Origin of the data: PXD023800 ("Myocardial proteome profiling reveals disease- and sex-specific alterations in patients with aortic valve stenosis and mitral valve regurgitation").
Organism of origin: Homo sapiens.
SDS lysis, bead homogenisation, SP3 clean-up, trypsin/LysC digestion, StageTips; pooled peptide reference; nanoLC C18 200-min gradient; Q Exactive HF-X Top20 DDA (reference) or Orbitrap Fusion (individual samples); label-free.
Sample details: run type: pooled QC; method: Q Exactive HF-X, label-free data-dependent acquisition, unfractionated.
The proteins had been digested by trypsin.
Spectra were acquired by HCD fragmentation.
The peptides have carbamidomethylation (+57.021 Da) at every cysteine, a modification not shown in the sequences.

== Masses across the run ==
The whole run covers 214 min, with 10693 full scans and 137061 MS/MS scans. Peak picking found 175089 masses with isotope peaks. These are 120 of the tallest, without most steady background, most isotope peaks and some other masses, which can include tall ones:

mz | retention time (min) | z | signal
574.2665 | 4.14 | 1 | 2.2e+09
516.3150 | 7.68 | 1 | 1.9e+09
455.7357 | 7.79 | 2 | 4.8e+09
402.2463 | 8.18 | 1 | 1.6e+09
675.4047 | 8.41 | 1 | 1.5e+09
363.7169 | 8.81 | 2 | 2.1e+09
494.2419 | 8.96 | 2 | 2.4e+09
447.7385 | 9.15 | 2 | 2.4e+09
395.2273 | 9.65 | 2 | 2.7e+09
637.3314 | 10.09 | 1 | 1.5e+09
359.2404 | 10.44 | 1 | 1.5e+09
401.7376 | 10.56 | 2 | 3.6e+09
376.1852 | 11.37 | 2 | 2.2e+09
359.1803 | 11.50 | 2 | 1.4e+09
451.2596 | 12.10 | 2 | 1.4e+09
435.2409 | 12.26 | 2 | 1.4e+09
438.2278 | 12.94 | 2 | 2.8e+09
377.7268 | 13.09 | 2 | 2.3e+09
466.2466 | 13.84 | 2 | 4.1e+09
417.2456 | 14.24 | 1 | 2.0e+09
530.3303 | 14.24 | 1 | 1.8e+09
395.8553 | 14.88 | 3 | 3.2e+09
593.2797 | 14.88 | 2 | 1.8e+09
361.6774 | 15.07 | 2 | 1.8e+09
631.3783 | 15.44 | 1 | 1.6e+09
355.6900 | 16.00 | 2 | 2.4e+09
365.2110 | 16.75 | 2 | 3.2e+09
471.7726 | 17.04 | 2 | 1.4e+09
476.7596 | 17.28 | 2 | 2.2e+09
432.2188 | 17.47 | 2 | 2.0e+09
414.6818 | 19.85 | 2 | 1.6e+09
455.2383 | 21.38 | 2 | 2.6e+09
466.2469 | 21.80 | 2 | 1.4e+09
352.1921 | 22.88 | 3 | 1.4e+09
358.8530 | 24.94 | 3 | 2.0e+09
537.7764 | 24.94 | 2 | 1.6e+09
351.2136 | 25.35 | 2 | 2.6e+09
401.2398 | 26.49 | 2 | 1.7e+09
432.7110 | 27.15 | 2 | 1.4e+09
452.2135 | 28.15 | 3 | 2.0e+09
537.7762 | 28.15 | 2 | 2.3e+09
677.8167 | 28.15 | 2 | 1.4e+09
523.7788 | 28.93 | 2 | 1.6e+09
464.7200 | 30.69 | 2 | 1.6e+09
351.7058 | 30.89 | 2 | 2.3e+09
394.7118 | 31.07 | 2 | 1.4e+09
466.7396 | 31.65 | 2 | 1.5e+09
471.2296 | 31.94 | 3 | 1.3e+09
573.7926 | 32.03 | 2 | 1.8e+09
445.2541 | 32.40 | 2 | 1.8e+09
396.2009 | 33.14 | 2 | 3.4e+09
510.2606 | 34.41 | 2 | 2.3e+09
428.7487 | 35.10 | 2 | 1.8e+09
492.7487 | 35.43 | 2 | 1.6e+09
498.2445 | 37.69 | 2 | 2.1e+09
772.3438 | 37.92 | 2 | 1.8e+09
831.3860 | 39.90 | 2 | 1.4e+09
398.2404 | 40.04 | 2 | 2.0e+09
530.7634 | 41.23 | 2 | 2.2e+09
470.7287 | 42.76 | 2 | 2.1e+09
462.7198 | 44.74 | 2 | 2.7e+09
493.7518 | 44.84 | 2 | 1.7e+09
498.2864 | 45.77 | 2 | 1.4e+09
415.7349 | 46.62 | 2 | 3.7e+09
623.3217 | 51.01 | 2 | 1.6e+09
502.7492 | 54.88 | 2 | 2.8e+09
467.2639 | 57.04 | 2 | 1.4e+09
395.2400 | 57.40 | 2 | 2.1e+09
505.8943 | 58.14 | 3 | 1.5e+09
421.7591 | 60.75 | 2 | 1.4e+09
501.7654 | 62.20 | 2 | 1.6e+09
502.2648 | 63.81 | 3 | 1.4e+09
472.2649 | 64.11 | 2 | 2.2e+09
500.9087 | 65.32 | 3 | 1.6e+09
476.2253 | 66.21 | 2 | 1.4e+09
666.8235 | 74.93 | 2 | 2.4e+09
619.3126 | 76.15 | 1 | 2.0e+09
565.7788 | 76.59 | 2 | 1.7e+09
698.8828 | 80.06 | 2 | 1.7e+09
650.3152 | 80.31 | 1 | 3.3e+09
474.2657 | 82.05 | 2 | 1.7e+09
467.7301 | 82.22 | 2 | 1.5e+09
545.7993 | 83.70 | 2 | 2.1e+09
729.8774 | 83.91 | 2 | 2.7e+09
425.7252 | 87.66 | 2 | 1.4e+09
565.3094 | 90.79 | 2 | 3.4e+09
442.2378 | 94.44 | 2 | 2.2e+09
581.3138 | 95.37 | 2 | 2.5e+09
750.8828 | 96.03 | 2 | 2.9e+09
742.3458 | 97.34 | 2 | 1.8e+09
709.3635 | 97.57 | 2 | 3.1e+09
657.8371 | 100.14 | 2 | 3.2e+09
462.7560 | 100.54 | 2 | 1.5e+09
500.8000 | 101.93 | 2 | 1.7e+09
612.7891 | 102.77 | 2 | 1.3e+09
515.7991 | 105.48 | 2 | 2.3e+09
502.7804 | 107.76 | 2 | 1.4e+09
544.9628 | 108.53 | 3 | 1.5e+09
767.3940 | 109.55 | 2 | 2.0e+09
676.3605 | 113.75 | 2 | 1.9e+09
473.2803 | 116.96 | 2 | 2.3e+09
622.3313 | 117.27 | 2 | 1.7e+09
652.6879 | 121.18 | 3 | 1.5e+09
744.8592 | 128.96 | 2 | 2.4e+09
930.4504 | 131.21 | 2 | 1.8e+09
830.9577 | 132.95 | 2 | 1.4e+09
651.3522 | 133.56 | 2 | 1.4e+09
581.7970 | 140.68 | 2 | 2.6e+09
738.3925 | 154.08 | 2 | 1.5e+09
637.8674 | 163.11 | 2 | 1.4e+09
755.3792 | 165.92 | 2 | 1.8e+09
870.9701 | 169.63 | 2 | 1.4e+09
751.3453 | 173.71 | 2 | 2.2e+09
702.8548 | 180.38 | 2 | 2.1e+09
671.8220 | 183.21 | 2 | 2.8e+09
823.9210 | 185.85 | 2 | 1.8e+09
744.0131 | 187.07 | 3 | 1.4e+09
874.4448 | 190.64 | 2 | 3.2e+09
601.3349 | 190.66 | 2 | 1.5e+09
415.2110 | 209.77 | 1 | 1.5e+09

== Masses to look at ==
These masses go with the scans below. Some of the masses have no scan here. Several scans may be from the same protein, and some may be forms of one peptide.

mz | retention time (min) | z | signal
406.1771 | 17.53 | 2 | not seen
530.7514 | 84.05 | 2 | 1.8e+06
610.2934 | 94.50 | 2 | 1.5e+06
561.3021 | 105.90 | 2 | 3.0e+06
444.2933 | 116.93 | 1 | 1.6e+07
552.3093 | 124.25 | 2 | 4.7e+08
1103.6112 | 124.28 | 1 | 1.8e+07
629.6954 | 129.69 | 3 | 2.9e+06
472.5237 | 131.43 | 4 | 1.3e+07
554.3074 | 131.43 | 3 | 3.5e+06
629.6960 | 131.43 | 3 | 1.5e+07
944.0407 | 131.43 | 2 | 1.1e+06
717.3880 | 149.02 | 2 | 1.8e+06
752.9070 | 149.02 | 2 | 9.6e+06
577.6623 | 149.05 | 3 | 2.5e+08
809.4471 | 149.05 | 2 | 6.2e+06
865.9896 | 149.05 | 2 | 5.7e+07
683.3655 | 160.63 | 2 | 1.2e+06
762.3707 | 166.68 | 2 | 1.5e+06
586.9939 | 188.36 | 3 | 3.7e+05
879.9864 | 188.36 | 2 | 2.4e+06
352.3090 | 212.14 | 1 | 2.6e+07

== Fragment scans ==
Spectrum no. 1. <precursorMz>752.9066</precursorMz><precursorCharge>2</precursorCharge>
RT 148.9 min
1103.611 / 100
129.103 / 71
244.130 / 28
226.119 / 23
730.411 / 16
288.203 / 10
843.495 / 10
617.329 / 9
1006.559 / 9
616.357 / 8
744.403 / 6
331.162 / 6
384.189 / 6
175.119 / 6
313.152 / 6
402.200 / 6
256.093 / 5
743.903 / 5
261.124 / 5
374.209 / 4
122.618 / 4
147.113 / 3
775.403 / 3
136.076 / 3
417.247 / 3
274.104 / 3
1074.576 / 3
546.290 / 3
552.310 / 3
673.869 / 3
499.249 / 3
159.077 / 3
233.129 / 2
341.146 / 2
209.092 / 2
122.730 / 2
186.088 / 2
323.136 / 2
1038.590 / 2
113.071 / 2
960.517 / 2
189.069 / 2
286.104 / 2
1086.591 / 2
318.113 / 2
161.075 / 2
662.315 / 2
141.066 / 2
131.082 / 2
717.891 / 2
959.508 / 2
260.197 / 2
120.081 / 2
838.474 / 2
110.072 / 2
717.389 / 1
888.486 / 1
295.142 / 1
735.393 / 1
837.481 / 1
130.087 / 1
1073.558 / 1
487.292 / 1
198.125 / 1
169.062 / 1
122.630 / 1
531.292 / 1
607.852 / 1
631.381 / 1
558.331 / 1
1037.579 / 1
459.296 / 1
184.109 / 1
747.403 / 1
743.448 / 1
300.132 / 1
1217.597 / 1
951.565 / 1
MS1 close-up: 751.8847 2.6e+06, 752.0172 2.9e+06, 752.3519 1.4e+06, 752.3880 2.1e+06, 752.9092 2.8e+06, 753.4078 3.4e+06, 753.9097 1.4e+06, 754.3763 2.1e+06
Proposed peptide: ASDKPYILAEELR - secure, 99%
Source protein: Alpha-actinin-2 (ACTN2, P35609)
Fragment annotation:
| m/z | ion |
|---|---|
| 175.12 | y1 |
| 288.20 | y2 |
| 417.25 | y3 |
| 546.29 | y4 |
| 617.33 | y5 |
| 730.41 | y6 |
| 843.50 | y7 |
| 1006.56 | y8 |
| 1103.61 | y9 |
| 552.31 | y9++ |
| 616.36 | y10++ |
| 673.87 | y11++ |
| 717.39 | y12++ |
| 159.08 | b2 |
| 274.10 | b3 |
| 402.20 | b4 |
| 499.25 | b5 |
| 662.32 | b6 |
| 775.40 | b7 |
| 888.49 | b8 |
| 1217.60 | b11 |
| 1086.59 | y9-NH3 |
| 141.07 | b2-H2O |
| 256.09 | b3-H2O |
| 384.19 | b4-H2O |
| 131.08 | a2 |
| 747.40 | a7 |
| 743.90 | precursor-H2O++ |
| 233.13 | int PY-CO |
| 244.13 | int DK |
| 261.12 | int PY |
| 313.15 | int SDK-H2O |
| 331.16 | int SDK |
| 374.21 | int PYI |
| 487.29 | int PYIL |
| 558.33 | int PYILA |
| 136.08 | Y immonium |
| 717.89 | y12++ isotope |
| 744.40 | precursor-H2O++ isotope |

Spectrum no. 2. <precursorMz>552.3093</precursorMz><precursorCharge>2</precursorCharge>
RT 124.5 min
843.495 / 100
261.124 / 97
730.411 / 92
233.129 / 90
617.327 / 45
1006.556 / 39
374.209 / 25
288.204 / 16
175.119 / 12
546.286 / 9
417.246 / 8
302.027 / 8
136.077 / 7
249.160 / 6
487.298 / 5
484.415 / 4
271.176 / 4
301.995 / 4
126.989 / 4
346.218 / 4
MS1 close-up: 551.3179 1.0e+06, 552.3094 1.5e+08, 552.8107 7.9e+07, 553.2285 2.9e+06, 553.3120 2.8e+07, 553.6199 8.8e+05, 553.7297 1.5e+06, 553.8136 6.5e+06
Relative to scan 1, this peptide measures about 401.19 Da lighter. The peaks in common include that scan's y1, y2, y3, y4, y5, y6, y7 and y8. Shifted by that mass: that scan's b6 to 261.12 (b2 here), b7 to 374.21 (b3 here).
Proposed peptide: PYILAEELR - secure, 99%
Source protein: Alpha-actinin-2 (ACTN2, P35609)
Fragment annotation:
| m/z | ion |
|---|---|
| 175.12 | y1 |
| 288.20 | y2 |
| 417.25 | y3 |
| 546.29 | y4 |
| 617.33 | y5 |
| 730.41 | y6 |
| 843.50 | y7 |
| 1006.56 | y8 |
| 261.12 | b2 |
| 374.21 | b3 |
| 271.18 | y2-NH3 |
| 233.13 | a2 |
| 136.08 | Y immonium |

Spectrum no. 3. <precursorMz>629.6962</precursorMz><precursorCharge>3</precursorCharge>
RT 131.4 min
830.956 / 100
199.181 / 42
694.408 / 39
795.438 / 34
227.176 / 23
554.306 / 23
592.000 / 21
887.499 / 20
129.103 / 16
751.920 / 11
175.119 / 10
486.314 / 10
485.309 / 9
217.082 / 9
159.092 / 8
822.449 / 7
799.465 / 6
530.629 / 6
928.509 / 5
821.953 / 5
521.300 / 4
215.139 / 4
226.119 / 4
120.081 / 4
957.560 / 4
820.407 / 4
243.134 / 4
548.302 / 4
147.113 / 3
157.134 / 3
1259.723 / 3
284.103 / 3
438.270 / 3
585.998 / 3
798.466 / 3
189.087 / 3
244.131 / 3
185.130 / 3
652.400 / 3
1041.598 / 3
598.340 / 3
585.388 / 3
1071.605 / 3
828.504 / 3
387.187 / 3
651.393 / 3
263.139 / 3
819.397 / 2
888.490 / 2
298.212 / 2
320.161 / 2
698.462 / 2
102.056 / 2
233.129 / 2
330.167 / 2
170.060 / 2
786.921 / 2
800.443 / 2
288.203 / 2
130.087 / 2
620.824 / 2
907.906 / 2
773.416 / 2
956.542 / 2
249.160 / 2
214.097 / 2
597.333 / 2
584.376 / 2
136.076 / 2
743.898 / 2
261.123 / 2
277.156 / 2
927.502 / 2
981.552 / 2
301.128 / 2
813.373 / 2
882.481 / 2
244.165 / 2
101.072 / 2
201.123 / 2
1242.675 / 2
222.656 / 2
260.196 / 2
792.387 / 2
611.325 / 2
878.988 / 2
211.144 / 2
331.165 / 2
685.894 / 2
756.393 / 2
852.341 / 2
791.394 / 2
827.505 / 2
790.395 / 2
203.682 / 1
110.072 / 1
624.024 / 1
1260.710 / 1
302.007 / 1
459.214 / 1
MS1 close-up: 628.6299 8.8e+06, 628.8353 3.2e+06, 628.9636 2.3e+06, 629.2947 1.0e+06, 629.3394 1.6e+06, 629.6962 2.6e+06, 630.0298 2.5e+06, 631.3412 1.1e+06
Proposed peptide: ILASDKPYILAEELRR - secure, 98%
Source protein: Alpha-actinin-2 (ACTN2, P35609)
Fragment annotation:
| m/z | ion |
|---|---|
| 175.12 | y1 |
| 222.66 | y3++ |
| 1259.72 | y10 |
| 694.41 | y11++ |
| 751.92 | y12++ |
| 795.44 | y13++ |
| 530.63 | y13+++ |
| 830.96 | y14++ |
| 554.31 | y14+++ |
| 887.50 | y15++ |
| 592.00 | y15+++ |
| 227.18 | b2 |
| 298.21 | b3 |
| 888.49 | b8 |
| 756.39 | y6-NH3 |
| 1242.68 | y10-NH3 |
| 685.89 | y11-NH3++ |
| 786.92 | y13-NH3++ |
| 821.95 | y14-H2O++ |
| 822.45 | y14-NH3++ |
| 878.99 | y15-NH3++ |
| 199.18 | a2 |
| 624.02 | precursor-NH3+++ |
| 157.13 | int LA-CO |
| 185.13 | int LA |
| 215.14 | int EL-CO |
| 233.13 | int PY-CO |
| 243.13 | int EL |
| 244.13 | int DK |
| 249.16 | int YI-CO |
| 261.12 | int PY |
| 277.16 | int YI |
| 387.19 | int LASD |
| 102.06 | E immonium |
| 136.08 | Y immonium |

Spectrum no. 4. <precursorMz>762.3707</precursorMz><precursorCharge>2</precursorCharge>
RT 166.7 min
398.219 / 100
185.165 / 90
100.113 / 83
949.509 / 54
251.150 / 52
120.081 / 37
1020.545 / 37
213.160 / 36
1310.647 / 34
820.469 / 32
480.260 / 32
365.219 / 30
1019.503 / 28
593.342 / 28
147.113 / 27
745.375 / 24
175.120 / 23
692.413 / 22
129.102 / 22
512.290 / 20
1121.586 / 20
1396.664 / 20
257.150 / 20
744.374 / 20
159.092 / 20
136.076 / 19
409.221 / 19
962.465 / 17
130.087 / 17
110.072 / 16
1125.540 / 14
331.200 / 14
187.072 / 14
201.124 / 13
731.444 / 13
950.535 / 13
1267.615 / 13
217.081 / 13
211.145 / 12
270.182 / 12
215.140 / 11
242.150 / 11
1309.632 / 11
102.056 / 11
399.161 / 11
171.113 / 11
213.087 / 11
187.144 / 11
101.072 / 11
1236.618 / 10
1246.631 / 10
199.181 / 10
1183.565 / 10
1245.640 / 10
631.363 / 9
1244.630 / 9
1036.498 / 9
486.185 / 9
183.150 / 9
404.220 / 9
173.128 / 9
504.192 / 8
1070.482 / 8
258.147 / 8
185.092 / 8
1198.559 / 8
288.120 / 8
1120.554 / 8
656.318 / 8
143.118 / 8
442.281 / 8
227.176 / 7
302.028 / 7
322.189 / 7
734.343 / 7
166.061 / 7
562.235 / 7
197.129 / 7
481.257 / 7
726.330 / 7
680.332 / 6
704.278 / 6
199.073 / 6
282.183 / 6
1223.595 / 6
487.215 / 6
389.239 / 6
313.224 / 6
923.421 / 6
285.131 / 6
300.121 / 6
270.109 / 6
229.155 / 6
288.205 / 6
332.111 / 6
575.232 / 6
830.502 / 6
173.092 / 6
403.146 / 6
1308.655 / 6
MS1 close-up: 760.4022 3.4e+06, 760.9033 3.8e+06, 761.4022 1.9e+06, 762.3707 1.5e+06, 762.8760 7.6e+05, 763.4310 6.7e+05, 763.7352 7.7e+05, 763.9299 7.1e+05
Proposed peptide: ADTDTAEQVIASFR - secure, 99%
Source protein: Alpha-actinin-2 (ACTN2, P35609)
Fragment annotation:
| m/z | ion |
|---|---|
| 175.12 | y1 |
| 322.19 | y2 |
| 409.22 | y3 |
| 480.26 | y4 |
| 593.34 | y5 |
| 692.41 | y6 |
| 820.47 | y7 |
| 949.51 | y8 |
| 1020.55 | y9 |
| 1121.59 | y10 |
| 1236.62 | y11 |
| 187.07 | b2 |
| 288.12 | b3 |
| 403.15 | b4 |
| 504.19 | b5 |
| 575.23 | b6 |
| 704.28 | b7 |
| 270.11 | b3-H2O |
| 486.19 | b5-H2O |
| 332.11 | int DTD |
| 101.07 | Q immonium |
| 102.06 | E immonium |
| 120.08 | F immonium |

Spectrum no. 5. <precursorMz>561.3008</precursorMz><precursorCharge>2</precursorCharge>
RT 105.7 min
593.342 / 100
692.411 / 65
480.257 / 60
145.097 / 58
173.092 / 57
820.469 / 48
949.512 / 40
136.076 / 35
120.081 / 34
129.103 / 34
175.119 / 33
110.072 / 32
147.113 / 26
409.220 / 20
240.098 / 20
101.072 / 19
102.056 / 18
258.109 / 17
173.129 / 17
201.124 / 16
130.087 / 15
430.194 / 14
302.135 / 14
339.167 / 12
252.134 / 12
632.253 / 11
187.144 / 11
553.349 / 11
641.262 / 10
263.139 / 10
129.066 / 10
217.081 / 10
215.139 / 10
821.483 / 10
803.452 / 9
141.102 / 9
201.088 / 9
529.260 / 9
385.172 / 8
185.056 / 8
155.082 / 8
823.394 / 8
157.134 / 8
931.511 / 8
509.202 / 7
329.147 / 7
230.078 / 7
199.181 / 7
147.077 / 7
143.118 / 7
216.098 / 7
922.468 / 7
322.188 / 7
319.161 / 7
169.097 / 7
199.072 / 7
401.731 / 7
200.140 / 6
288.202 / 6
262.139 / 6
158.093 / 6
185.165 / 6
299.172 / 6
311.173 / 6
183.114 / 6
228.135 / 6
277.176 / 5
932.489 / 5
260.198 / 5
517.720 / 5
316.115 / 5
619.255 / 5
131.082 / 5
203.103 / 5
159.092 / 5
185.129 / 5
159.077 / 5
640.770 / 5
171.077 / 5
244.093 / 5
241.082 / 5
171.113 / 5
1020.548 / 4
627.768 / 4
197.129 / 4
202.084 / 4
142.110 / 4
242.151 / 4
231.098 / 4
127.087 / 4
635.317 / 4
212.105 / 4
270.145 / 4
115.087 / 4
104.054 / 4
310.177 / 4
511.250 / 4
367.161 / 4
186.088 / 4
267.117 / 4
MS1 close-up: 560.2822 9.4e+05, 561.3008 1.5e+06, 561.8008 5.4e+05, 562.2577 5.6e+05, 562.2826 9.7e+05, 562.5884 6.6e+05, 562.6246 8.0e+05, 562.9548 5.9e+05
Relative to scan 4, this peptide measures about 402.14 Da lighter. Recurring here: scan 4's y2, y3, y4, y5, y6, y7, y8 and y9. Shifted by that mass: scan 4's b6 to 173.09 (b2 here), b7 to 302.14 (b3 here).
Proposed peptide: TAEQVIASFR - secure, 99%
Source protein: Alpha-actinin-2 (ACTN2, P35609)
Fragment annotation:
| m/z | ion |
|---|---|
| 175.12 | y1 |
| 322.19 | y2 |
| 409.22 | y3 |
| 480.26 | y4 |
| 593.34 | y5 |
| 692.41 | y6 |
| 820.47 | y7 |
| 949.51 | y8 |
| 1020.55 | y9 |
| 173.09 | b2 |
| 302.14 | b3 |
| 430.19 | b4 |
| 529.26 | b5 |
| 158.09 | y1-NH3 |
| 401.73 | y7-H2O++ |
| 932.49 | y8-NH3 |
| 155.08 | b2-H2O |
| 511.25 | b5-H2O |
| 145.10 | a2 |
| 131.08 | int AS-CO |
| 157.13 | int IA-CO |
| 159.08 | int AS |
| 185.13 | int IA |
| 200.14 | int QV-CO |
| 201.09 | int AE |
| 228.14 | int QV |
| 240.10 | int EQ-H2O |
| 258.11 | int EQ |
| 329.15 | int AEQ |
| 101.07 | Q immonium |
| 102.06 | E immonium |
| 120.08 | F immonium |

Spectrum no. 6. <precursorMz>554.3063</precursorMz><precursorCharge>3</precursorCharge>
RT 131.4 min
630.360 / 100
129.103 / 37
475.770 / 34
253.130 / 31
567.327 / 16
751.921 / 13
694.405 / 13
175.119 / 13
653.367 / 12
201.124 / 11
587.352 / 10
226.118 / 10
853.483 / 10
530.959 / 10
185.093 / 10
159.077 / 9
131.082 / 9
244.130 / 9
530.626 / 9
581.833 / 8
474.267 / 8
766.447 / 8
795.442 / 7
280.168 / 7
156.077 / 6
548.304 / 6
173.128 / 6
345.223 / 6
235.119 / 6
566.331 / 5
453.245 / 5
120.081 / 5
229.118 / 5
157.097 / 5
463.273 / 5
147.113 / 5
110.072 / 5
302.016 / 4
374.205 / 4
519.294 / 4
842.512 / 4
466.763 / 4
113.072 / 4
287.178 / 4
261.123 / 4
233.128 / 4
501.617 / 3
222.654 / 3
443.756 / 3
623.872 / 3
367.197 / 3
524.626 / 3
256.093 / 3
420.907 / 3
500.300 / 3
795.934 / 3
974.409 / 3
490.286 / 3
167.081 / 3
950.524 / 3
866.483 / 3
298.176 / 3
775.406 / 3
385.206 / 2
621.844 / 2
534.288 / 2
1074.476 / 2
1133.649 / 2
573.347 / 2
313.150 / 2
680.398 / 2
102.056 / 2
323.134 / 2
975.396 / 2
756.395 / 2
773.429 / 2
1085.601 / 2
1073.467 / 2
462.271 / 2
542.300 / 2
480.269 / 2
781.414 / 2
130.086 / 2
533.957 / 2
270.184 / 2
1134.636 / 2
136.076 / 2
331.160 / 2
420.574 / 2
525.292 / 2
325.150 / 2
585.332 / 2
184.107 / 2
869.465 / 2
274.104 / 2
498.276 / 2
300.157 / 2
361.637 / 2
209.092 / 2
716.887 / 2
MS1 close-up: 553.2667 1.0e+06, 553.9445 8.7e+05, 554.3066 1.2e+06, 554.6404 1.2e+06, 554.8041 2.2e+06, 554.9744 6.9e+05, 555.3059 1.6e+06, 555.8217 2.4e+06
Compared with scan 1, this peptide measures about 156.10 Da heavier. Shared peaks include scan 1's b2, b3, b7 and y1. Shifted by that mass, divided by the ion's charge: that scan's y3 to 573.35 (y4 here), y5 to 773.43 (y6 here), y9++ to 630.36 (y10++ here), y10++ to 694.41 (y11++ here), y11++ to 751.92 (y12++ here).
Proposed peptide: ASDKPYILAEELRR - secure, 99%
Source protein: Alpha-actinin-2 (ACTN2, P35609)
Fragment annotation:
| m/z | ion |
|---|---|
| 175.12 | y1 |
| 222.65 | y3++ |
| 573.35 | y4 |
| 287.18 | y4++ |
| 773.43 | y6 |
| 443.76 | y7++ |
| 500.30 | y8++ |
| 581.83 | y9++ |
| 630.36 | y10++ |
| 694.41 | y11++ |
| 463.27 | y11+++ |
| 751.92 | y12++ |
| 501.62 | y12+++ |
| 795.44 | y13++ |
| 530.63 | y13+++ |
| 159.08 | b2 |
| 274.10 | b3 |
| 775.41 | b7 |
| 480.27 | b9++ |
| 756.40 | y6-NH3 |
| 621.84 | y10-NH3++ |
| 256.09 | b3-H2O |
| 131.08 | a2 |
| 548.30 | precursor-H2O+++ |
| 313.15 | int SDK-H2O |
| 331.16 | int SDK |
| 374.21 | int PYI |
| 102.06 | E immonium |
| 136.08 | Y immonium |
| 530.96 | y13+++ isotope |

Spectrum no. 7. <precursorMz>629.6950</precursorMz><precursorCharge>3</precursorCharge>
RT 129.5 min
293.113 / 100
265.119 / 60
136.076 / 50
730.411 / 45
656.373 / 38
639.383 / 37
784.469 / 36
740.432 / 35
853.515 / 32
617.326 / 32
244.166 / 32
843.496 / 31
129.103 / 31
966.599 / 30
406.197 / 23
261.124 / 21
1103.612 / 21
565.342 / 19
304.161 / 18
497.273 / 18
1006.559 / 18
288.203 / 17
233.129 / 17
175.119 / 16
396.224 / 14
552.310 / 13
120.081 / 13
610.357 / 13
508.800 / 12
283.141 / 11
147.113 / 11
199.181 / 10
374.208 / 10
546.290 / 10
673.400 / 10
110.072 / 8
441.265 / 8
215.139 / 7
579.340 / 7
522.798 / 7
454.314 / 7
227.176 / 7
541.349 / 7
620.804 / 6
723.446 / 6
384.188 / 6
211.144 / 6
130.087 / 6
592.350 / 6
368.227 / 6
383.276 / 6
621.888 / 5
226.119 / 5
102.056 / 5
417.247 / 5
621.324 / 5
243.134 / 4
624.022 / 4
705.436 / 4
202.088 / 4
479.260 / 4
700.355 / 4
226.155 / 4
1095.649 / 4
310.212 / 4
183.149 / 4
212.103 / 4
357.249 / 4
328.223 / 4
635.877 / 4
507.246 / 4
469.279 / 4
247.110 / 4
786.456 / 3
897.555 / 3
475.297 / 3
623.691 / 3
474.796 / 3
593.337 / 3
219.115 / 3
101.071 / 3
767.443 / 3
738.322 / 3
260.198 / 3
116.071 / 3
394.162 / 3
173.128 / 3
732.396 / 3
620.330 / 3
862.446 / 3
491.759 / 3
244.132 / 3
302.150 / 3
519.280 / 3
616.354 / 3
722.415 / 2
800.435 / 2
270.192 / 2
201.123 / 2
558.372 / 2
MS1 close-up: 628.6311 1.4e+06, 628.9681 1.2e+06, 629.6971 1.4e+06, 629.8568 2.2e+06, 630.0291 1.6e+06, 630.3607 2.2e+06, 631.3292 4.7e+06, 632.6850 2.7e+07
Compared with scan 1, this peptide measures about 382.26 Da heavier. Recurring here: scan 1's y4, y5, y6, y7, y8, y9, y9++ and y10++. Moved by the same mass: scan 1's b2 to 541.35 (b5 here), b3 to 656.37 (b6 here), b4 to 784.47 (b7 here).
Proposed peptide: RILASDKPYILAEELR - secure, 99%
Source protein: Alpha-actinin-2 (ACTN2, P35609)
Fragment annotation:
| m/z | ion |
|---|---|
| 175.12 | y1 |
| 288.20 | y2 |
| 417.25 | y3 |
| 546.29 | y4 |
| 617.33 | y5 |
| 730.41 | y6 |
| 843.50 | y7 |
| 1006.56 | y8 |
| 1103.61 | y9 |
| 552.31 | y9++ |
| 616.35 | y10++ |
| 270.19 | b2 |
| 383.28 | b3 |
| 454.31 | b4 |
| 541.35 | b5 |
| 656.37 | b6 |
| 784.47 | b7 |
| 441.27 | b8++ |
| 522.80 | b9++ |
| 579.34 | b10++ |
| 635.88 | b11++ |
| 800.44 | b14++ |
| 767.44 | b7-NH3 |
| 623.69 | precursor-H2O+++ |
| 624.02 | precursor-NH3+++ |
| 374.21 | int PYI |
| 102.06 | E immonium |
| 136.08 | Y immonium |

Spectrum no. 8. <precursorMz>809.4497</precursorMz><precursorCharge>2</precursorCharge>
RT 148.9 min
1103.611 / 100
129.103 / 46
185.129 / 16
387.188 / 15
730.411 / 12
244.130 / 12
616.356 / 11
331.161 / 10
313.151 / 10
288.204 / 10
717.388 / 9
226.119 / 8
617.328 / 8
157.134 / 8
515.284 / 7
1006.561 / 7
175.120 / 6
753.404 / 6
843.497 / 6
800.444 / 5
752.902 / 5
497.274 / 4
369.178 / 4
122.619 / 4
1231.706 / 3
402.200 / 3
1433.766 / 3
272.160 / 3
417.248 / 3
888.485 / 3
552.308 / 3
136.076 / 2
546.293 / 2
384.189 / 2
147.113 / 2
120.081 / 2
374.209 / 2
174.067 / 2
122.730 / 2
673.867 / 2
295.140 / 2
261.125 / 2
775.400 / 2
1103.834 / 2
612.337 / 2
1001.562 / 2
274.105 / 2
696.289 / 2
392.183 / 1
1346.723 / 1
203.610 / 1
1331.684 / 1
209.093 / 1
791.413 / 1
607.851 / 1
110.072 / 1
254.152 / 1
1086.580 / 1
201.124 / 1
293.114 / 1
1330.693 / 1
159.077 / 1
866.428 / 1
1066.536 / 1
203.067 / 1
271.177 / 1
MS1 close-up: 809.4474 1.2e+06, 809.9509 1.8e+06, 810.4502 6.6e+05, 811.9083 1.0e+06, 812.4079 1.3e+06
Relative to scan 1, the neutral mass is about 113.09 Da heavier. The two peak together, so the shorter may have broken off the longer in the ion source. Shared peaks include scan 1's y6, y7, y8, y9, y9++, y10++, y11++ and y12++. Shifted by that mass: scan 1's b2 to 272.16 (b3 here), b3 to 387.19 (b4 here), b4 to 515.28 (b5 here), b5 to 612.34 (b6 here), b6 to 775.40 (b7 here).
Proposed peptide: LASDKPYILAEELR - secure, 99%
Source protein: Alpha-actinin-2 (ACTN2, P35609)
Fragment annotation:
| m/z | ion |
|---|---|
| 175.12 | y1 |
| 288.20 | y2 |
| 417.25 | y3 |
| 546.29 | y4 |
| 617.33 | y5 |
| 730.41 | y6 |
| 843.50 | y7 |
| 1006.56 | y8 |
| 1103.61 | y9 |
| 552.31 | y9++ |
| 1231.71 | y10 |
| 616.36 | y10++ |
| 1346.72 | y11 |
| 673.87 | y11++ |
| 1433.77 | y12 |
| 717.39 | y12++ |
| 752.90 | y13++ |
| 185.13 | b2 |
| 272.16 | b3 |
| 387.19 | b4 |
| 515.28 | b5 |
| 612.34 | b6 |
| 775.40 | b7 |
| 888.49 | b8 |
| 1001.56 | b9 |
| 1330.69 | b12 |
| 271.18 | y2-NH3 |
| 1086.58 | y9-NH3 |
| 254.15 | b3-H2O |
| 369.18 | b4-H2O |
| 497.27 | b5-H2O |
| 157.13 | a2 |
| 800.44 | precursor-H2O++ |
| 159.08 | int AS |
| 203.07 | int SD |
| 244.13 | int DK |
| 261.13 | int PY |
| 274.11 | int ASD |
| 313.15 | int SDK-H2O |
| 331.16 | int SDK |
| 374.21 | int PYI |
| 402.20 | int ASDK |
| 136.08 | Y immonium |
| 753.40 | y13++ isotope |

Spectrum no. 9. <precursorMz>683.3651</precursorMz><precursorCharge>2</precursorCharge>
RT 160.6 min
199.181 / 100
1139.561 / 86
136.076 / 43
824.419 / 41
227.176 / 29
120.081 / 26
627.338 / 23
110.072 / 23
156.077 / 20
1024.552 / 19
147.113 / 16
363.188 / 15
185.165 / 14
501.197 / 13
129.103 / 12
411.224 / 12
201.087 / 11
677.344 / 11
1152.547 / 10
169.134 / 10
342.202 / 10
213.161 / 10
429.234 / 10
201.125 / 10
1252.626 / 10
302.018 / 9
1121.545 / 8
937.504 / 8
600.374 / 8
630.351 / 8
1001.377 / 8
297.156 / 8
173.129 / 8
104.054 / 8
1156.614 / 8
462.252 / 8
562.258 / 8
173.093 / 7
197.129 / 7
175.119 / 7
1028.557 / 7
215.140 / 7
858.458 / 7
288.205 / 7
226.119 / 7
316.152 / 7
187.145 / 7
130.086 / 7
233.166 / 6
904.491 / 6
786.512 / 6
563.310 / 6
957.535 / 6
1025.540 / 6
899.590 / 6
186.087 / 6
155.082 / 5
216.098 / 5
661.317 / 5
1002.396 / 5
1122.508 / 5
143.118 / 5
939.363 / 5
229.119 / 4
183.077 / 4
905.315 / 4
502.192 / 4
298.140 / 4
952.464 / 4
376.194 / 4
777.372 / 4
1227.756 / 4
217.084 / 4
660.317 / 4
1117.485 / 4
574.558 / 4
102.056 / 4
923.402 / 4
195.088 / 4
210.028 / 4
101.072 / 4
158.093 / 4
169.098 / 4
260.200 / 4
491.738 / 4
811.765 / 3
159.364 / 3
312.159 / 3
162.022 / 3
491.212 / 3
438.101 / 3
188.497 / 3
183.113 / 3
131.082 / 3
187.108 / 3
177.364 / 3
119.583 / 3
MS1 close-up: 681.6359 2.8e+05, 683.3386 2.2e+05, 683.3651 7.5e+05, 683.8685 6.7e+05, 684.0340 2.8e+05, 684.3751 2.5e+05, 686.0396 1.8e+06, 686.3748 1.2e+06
Proposed peptide: IIDSLFNTVTDK - secure, 99%
Source protein: UDP-glucose 6-dehydrogenase (UGDH, O60701)
Fragment annotation:
| m/z | ion |
|---|---|
| 147.11 | y1 |
| 363.19 | y3 |
| 462.25 | y4 |
| 563.31 | y5 |
| 677.34 | y6 |
| 824.42 | y7 |
| 937.50 | y8 |
| 1139.56 | y10 |
| 1252.63 | y11 |
| 227.18 | b2 |
| 342.20 | b3 |
| 429.23 | b4 |
| 904.49 | b8 |
| 129.10 | y1-H2O |
| 130.09 | y1-NH3 |
| 660.32 | y6-NH3 |
| 1121.55 | y10-H2O |
| 411.22 | b4-H2O |
| 199.18 | a2 |
| 173.13 | int SL-CO |
| 183.11 | int SL-H2O |
| 201.13 | int SL |
| 216.10 | int NT |
| 217.08 | int TD |
| 229.12 | int ID |
| 298.14 | int IDS-H2O |
| 316.15 | int IDS |
| 120.08 | F immonium |

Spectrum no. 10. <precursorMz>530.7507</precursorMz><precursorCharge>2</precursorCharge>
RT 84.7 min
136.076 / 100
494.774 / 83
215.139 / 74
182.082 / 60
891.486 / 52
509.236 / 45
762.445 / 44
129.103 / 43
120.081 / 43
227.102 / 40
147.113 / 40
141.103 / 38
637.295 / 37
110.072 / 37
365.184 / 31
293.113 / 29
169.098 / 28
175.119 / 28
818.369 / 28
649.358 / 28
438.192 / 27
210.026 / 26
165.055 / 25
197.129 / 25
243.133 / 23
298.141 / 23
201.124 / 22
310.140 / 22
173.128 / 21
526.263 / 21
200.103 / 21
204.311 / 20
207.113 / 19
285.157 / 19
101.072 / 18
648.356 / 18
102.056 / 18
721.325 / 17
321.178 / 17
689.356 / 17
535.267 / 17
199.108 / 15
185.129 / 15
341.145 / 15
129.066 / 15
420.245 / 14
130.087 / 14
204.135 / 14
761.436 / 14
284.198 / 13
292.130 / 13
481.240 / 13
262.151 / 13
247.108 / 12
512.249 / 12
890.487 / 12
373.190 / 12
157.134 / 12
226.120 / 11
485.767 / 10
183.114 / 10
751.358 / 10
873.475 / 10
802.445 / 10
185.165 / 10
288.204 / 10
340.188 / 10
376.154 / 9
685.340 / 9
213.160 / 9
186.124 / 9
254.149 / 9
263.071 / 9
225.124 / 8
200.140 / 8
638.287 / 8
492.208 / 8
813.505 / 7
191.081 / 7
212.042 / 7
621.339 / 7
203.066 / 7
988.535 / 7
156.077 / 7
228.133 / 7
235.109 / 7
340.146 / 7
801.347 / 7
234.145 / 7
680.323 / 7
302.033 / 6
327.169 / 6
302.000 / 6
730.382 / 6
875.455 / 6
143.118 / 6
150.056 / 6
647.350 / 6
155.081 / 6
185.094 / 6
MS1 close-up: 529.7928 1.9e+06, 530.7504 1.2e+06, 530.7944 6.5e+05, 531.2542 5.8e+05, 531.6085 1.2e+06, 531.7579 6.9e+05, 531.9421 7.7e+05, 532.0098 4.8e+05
Proposed peptide: ELPPDQAQY - secure, 99%
Source protein: Alpha-actinin-2 (ACTN2, P35609)
Fragment annotation:
| m/z | ion |
|---|---|
| 182.08 | y1 |
| 310.14 | y2 |
| 509.24 | y4 |
| 721.33 | y6 |
| 818.37 | y7 |
| 243.13 | b2 |
| 340.19 | b3 |
| 680.32 | b6 |
| 751.36 | b7 |
| 292.13 | y2-H2O |
| 293.11 | y2-NH3 |
| 492.21 | y4-NH3 |
| 801.35 | y7-NH3 |
| 225.12 | b2-H2O |
| 102.06 | a1 |
| 215.14 | a2 |
| 341.15 | int PDQ |
| 637.30 | int PPDQAQ |
| 101.07 | Q immonium |
| 136.08 | Y immonium |

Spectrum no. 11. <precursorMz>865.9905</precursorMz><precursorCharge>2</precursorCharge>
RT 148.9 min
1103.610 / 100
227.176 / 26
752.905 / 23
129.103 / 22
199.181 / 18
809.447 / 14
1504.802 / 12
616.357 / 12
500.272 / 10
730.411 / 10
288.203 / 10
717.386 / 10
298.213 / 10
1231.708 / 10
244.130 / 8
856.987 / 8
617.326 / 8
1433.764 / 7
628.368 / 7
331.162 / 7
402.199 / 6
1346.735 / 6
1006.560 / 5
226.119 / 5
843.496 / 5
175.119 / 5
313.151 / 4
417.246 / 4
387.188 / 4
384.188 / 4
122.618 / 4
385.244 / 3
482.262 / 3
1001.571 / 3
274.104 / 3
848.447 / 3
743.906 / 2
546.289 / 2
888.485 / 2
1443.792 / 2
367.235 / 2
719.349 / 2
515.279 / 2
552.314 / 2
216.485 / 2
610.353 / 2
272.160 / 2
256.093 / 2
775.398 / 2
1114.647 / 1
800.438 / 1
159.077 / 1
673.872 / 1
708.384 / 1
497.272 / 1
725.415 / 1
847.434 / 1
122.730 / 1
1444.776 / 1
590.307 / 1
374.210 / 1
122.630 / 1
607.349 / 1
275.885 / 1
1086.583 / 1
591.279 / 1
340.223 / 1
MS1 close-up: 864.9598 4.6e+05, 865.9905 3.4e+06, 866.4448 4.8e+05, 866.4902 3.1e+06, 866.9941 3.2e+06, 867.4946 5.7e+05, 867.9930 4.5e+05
Compared with scan 8, this peptide measures about 113.08 Da heavier. The two peak together, so the shorter may have broken off the longer in the ion source. Recurring here: that scan's y9++, y10, y10++, y11, y11++, y12, y12++ and y13++. Moved by the same mass: scan 8's b2 to 298.21 (b3 here), b3 to 385.24 (b4 here), b4 to 500.27 (b5 here), b5 to 628.37 (b6 here), b6 to 725.42 (b7 here).
Proposed peptide: ILASDKPYILAEELR - secure, 99%
Source protein: Alpha-actinin-2 (ACTN2, P35609)
Fragment annotation:
| m/z | ion |
|---|---|
| 175.12 | y1 |
| 288.20 | y2 |
| 417.25 | y3 |
| 546.29 | y4 |
| 617.33 | y5 |
| 730.41 | y6 |
| 843.50 | y7 |
| 1006.56 | y8 |
| 1103.61 | y9 |
| 552.31 | y9++ |
| 1231.71 | y10 |
| 616.36 | y10++ |
| 1346.74 | y11 |
| 673.87 | y11++ |
| 1433.76 | y12 |
| 717.39 | y12++ |
| 1504.80 | y13 |
| 752.91 | y13++ |
| 809.45 | y14++ |
| 227.18 | b2 |
| 298.21 | b3 |
| 385.24 | b4 |
| 500.27 | b5 |
| 628.37 | b6 |
| 725.42 | b7 |
| 888.49 | b8 |
| 1001.57 | b9 |
| 1114.65 | b10 |
| 1086.58 | y9-NH3 |
| 607.35 | y10-H2O++ |
| 743.91 | y13-H2O++ |
| 800.44 | y14-H2O++ |
| 367.24 | b4-H2O |
| 482.26 | b5-H2O |
| 610.35 | b6-H2O |
| 199.18 | a2 |
| 856.99 | precursor-H2O++ |
| 159.08 | int AS |
| 244.13 | int DK |
| 256.09 | int ASD-H2O |
| 272.16 | int LAS |
| 274.10 | int ASD |
| 313.15 | int SDK-H2O |
| 331.16 | int SDK |
| 374.21 | int PYI |
| 387.19 | int LASD |
| 402.20 | int ASDK |

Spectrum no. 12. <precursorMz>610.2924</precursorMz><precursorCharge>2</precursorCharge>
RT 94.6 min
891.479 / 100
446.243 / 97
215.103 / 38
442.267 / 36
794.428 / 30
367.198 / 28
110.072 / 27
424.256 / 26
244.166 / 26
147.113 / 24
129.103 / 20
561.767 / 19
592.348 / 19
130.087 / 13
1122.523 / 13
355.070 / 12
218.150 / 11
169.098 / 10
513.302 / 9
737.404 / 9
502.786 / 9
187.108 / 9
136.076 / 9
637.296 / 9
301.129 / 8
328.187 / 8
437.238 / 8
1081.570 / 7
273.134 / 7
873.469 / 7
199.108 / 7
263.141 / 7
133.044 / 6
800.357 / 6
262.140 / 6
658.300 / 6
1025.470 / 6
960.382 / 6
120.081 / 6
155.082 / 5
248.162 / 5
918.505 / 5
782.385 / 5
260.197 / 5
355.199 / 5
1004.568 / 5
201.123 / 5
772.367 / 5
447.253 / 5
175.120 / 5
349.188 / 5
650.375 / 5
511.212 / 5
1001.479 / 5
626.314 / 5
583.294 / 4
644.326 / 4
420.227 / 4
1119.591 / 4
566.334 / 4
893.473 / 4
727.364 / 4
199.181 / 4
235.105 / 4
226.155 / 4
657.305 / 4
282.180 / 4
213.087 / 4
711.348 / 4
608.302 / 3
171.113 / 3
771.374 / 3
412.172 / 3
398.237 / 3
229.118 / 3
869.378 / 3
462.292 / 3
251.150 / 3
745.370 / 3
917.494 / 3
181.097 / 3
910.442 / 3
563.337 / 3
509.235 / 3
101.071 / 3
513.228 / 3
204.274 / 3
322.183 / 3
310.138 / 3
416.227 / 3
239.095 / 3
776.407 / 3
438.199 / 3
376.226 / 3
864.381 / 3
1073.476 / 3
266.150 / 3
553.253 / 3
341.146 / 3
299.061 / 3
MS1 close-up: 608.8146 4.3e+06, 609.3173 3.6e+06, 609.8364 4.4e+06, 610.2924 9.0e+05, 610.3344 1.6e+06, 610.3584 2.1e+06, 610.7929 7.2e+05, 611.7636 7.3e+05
Proposed peptide: PPDQAQYCIK - secure, 99%
Source protein: Alpha-actinin-2 (ACTN2, P35609)
Fragment annotation:
| m/z | ion |
|---|---|
| 147.11 | y1 |
| 260.20 | y2 |
| 420.23 | y3 |
| 583.29 | y4 |
| 711.35 | y5 |
| 782.39 | y6 |
| 910.44 | y7 |
| 1025.47 | y8 |
| 1122.52 | y9 |
| 561.77 | y9++ |
| 310.14 | b3 |
| 438.20 | b4 |
| 509.24 | b5 |
| 637.30 | b6 |
| 800.36 | b7 |
| 960.38 | b8 |
| 1073.48 | b9 |
| 129.10 | y1-H2O |
| 130.09 | y1-NH3 |
| 553.25 | y9-NH3++ |
| 772.37 | a7 |
| 101.07 | Q immonium |
| 133.04 | C(cam) immonium |
| 136.08 | Y immonium |

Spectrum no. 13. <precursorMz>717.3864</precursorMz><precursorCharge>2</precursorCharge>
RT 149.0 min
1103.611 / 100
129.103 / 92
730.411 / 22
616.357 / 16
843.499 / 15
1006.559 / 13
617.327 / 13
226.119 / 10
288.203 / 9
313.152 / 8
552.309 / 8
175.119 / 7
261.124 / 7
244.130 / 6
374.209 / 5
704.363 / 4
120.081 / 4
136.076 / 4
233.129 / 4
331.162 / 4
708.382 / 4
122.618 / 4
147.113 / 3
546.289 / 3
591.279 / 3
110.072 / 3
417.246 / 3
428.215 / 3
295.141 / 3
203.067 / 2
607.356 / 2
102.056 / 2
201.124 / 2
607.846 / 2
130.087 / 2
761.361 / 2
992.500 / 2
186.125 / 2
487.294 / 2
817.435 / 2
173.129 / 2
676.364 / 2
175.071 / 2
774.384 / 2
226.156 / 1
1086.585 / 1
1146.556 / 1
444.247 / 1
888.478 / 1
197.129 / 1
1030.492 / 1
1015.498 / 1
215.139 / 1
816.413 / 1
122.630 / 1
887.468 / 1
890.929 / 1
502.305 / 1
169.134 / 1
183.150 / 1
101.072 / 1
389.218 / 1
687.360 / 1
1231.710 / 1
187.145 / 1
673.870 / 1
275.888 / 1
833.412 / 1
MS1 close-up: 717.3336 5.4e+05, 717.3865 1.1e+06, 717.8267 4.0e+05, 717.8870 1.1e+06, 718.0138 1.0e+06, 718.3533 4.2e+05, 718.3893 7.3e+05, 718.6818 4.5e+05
Compared with scan 1, this peptide measures about 71.04 Da lighter. The two peak together, so the shorter may have broken off the longer in the ion source. Recurring here: that scan's y5, y6, y7, y8, y9, y9++, y10++ and y11++. Moved by the same mass: scan 1's b3 to 203.07 (b2 here), b4 to 331.16 (b3 here), b5 to 428.22 (b4 here), b6 to 591.28 (b5 here), b7 to 704.36 (b6 here).
Proposed peptide: SDKPYILAEELR - secure, 99%
Source protein: Alpha-actinin-2 (ACTN2, P35609)
Fragment annotation:
| m/z | ion |
|---|---|
| 175.12 | y1 |
| 288.20 | y2 |
| 417.25 | y3 |
| 546.29 | y4 |
| 617.33 | y5 |
| 730.41 | y6 |
| 843.50 | y7 |
| 1006.56 | y8 |
| 1103.61 | y9 |
| 552.31 | y9++ |
| 1231.71 | y10 |
| 616.36 | y10++ |
| 673.87 | y11++ |
| 203.07 | b2 |
| 331.16 | b3 |
| 428.22 | b4 |
| 591.28 | b5 |
| 704.36 | b6 |
| 888.48 | b8 |
| 1086.59 | y9-NH3 |
| 607.36 | y10-H2O++ |
| 607.85 | y10-NH3++ |
| 313.15 | b3-H2O |
| 175.07 | a2 |
| 676.36 | a6 |
| 708.38 | precursor-H2O++ |
| 226.16 | int KP |
| 233.13 | int PY-CO |
| 244.13 | int DK |
| 261.12 | int PY |
| 374.21 | int PYI |
| 389.22 | int KPY |
| 487.29 | int PYIL |
| 502.31 | int KPYI |
| 102.06 | E immonium |
| 136.08 | Y immonium |

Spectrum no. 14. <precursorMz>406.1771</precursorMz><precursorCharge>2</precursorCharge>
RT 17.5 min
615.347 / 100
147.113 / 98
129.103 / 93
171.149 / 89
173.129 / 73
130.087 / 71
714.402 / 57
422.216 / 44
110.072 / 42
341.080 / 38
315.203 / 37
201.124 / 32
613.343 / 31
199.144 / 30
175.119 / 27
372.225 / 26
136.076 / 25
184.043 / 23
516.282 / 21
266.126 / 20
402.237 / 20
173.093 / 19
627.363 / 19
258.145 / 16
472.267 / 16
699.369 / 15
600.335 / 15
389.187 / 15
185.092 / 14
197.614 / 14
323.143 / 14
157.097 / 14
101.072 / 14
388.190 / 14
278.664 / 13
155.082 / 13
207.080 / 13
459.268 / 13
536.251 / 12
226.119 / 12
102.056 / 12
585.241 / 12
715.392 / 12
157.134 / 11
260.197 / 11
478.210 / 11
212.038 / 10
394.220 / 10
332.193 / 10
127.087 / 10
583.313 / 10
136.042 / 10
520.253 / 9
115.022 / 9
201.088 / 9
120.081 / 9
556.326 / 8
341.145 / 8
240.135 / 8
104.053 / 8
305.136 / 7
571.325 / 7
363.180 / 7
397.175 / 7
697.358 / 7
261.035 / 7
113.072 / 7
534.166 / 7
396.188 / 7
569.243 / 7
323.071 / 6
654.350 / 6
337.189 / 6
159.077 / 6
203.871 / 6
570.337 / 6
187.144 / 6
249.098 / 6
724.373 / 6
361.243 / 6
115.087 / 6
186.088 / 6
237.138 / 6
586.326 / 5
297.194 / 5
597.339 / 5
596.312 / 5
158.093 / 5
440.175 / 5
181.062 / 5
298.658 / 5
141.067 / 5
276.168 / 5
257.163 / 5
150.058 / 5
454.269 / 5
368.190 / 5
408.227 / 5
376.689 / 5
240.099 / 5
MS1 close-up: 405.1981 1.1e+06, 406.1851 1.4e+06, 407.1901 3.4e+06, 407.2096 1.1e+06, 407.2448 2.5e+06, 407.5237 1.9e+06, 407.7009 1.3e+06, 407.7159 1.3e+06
Proposed peptide: not identified

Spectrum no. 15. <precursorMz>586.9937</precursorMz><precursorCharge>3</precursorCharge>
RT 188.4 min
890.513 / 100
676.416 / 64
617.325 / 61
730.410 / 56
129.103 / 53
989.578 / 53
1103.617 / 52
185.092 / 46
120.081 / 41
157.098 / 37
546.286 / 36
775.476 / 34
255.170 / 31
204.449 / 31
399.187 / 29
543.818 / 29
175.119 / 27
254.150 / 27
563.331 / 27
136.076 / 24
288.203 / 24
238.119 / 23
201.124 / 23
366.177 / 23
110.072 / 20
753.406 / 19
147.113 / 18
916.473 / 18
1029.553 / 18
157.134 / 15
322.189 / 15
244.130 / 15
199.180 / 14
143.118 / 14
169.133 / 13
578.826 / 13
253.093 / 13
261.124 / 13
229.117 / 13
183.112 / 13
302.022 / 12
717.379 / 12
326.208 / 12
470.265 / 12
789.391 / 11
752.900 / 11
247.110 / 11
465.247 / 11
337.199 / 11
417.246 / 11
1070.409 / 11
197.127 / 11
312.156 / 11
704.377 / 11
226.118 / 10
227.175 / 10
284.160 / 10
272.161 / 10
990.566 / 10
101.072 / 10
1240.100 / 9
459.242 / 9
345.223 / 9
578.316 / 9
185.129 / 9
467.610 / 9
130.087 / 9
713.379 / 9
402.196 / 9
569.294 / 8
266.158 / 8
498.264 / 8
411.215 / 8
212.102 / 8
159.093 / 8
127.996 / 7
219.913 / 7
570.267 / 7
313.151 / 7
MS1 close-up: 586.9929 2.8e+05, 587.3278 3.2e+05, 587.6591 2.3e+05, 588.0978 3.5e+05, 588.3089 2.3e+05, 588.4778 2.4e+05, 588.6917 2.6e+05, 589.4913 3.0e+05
Against scan 11, the neutral mass is about 27.99 Da heavier. Recurring here: scan 11's y2, y3, y4, y5, y6, y9, y12++ and y13++. Moved by the same mass: that scan's b2 to 255.17, b3 to 326.21, b7 to 753.41, b8 to 916.47, b9 to 1029.55.
Proposed peptide: [Formyl]-ILASDKPYILAEELR - probable, 85%; or other - outside chance, 15%
Source protein: Alpha-actinin-2 (ACTN2, P35609)
Fragment annotation:
| m/z | ion |
|---|---|
| 175.12 | y1 |
| 288.20 | y2 |
| 417.25 | y3 |
| 546.29 | y4 |
| 617.33 | y5 |
| 730.41 | y6 |
| 1103.62 | y9 |
| 717.38 | y12++ |
| 752.90 | y13++ |
| 255.17 | b2 |
| 326.21 | b3 |
| 753.41 | b7 |
| 916.47 | b8 |
| 1029.55 | b9 |
| 713.38 | y6-NH3 |
| 227.18 | a2 |
| 254.15 | int LAS-H2O |
| 272.16 | int LAS |
| 402.20 | int ASDK |
| 136.08 | Y immonium |

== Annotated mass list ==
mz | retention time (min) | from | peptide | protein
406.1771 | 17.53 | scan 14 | unknown | -
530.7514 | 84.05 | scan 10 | ELPPDQAQY | ACTN2
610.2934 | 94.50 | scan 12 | PPDQAQYCIK | ACTN2
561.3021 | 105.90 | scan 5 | TAEQVIASFR | ACTN2
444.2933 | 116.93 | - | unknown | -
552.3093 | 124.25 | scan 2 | PYILAEELR | ACTN2
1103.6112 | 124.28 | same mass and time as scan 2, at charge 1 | PYILAEELR | ACTN2
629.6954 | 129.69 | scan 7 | RILASDKPYILAEELR | ACTN2
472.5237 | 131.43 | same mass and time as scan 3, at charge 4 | ILASDKPYILAEELRR | ACTN2
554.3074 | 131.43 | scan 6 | ASDKPYILAEELRR | ACTN2
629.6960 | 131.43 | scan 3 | ILASDKPYILAEELRR | ACTN2
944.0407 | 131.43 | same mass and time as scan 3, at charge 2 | ILASDKPYILAEELRR | ACTN2
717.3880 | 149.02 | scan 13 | SDKPYILAEELR | ACTN2
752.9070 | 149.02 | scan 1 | ASDKPYILAEELR | ACTN2
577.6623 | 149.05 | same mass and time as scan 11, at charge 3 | ILASDKPYILAEELR | ACTN2
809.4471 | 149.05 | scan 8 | LASDKPYILAEELR | ACTN2
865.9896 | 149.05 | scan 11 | ILASDKPYILAEELR | ACTN2
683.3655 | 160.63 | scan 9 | IIDSLFNTVTDK | UGDH
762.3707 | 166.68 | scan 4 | ADTDTAEQVIASFR | ACTN2
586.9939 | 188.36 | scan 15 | [Formyl]-ILASDKPYILAEELR | ACTN2
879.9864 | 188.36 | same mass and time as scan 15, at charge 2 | [Formyl]-ILASDKPYILAEELR | ACTN2
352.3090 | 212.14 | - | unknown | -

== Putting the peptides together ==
- Scans 1, 2, 3, 4, 5, 6, 7, 8, 10, 11, 12, 13 and 15: 12 peptides of Alpha-actinin-2 (ACTN2, P35609). These scans cover residues 823-864 of its 894 residues.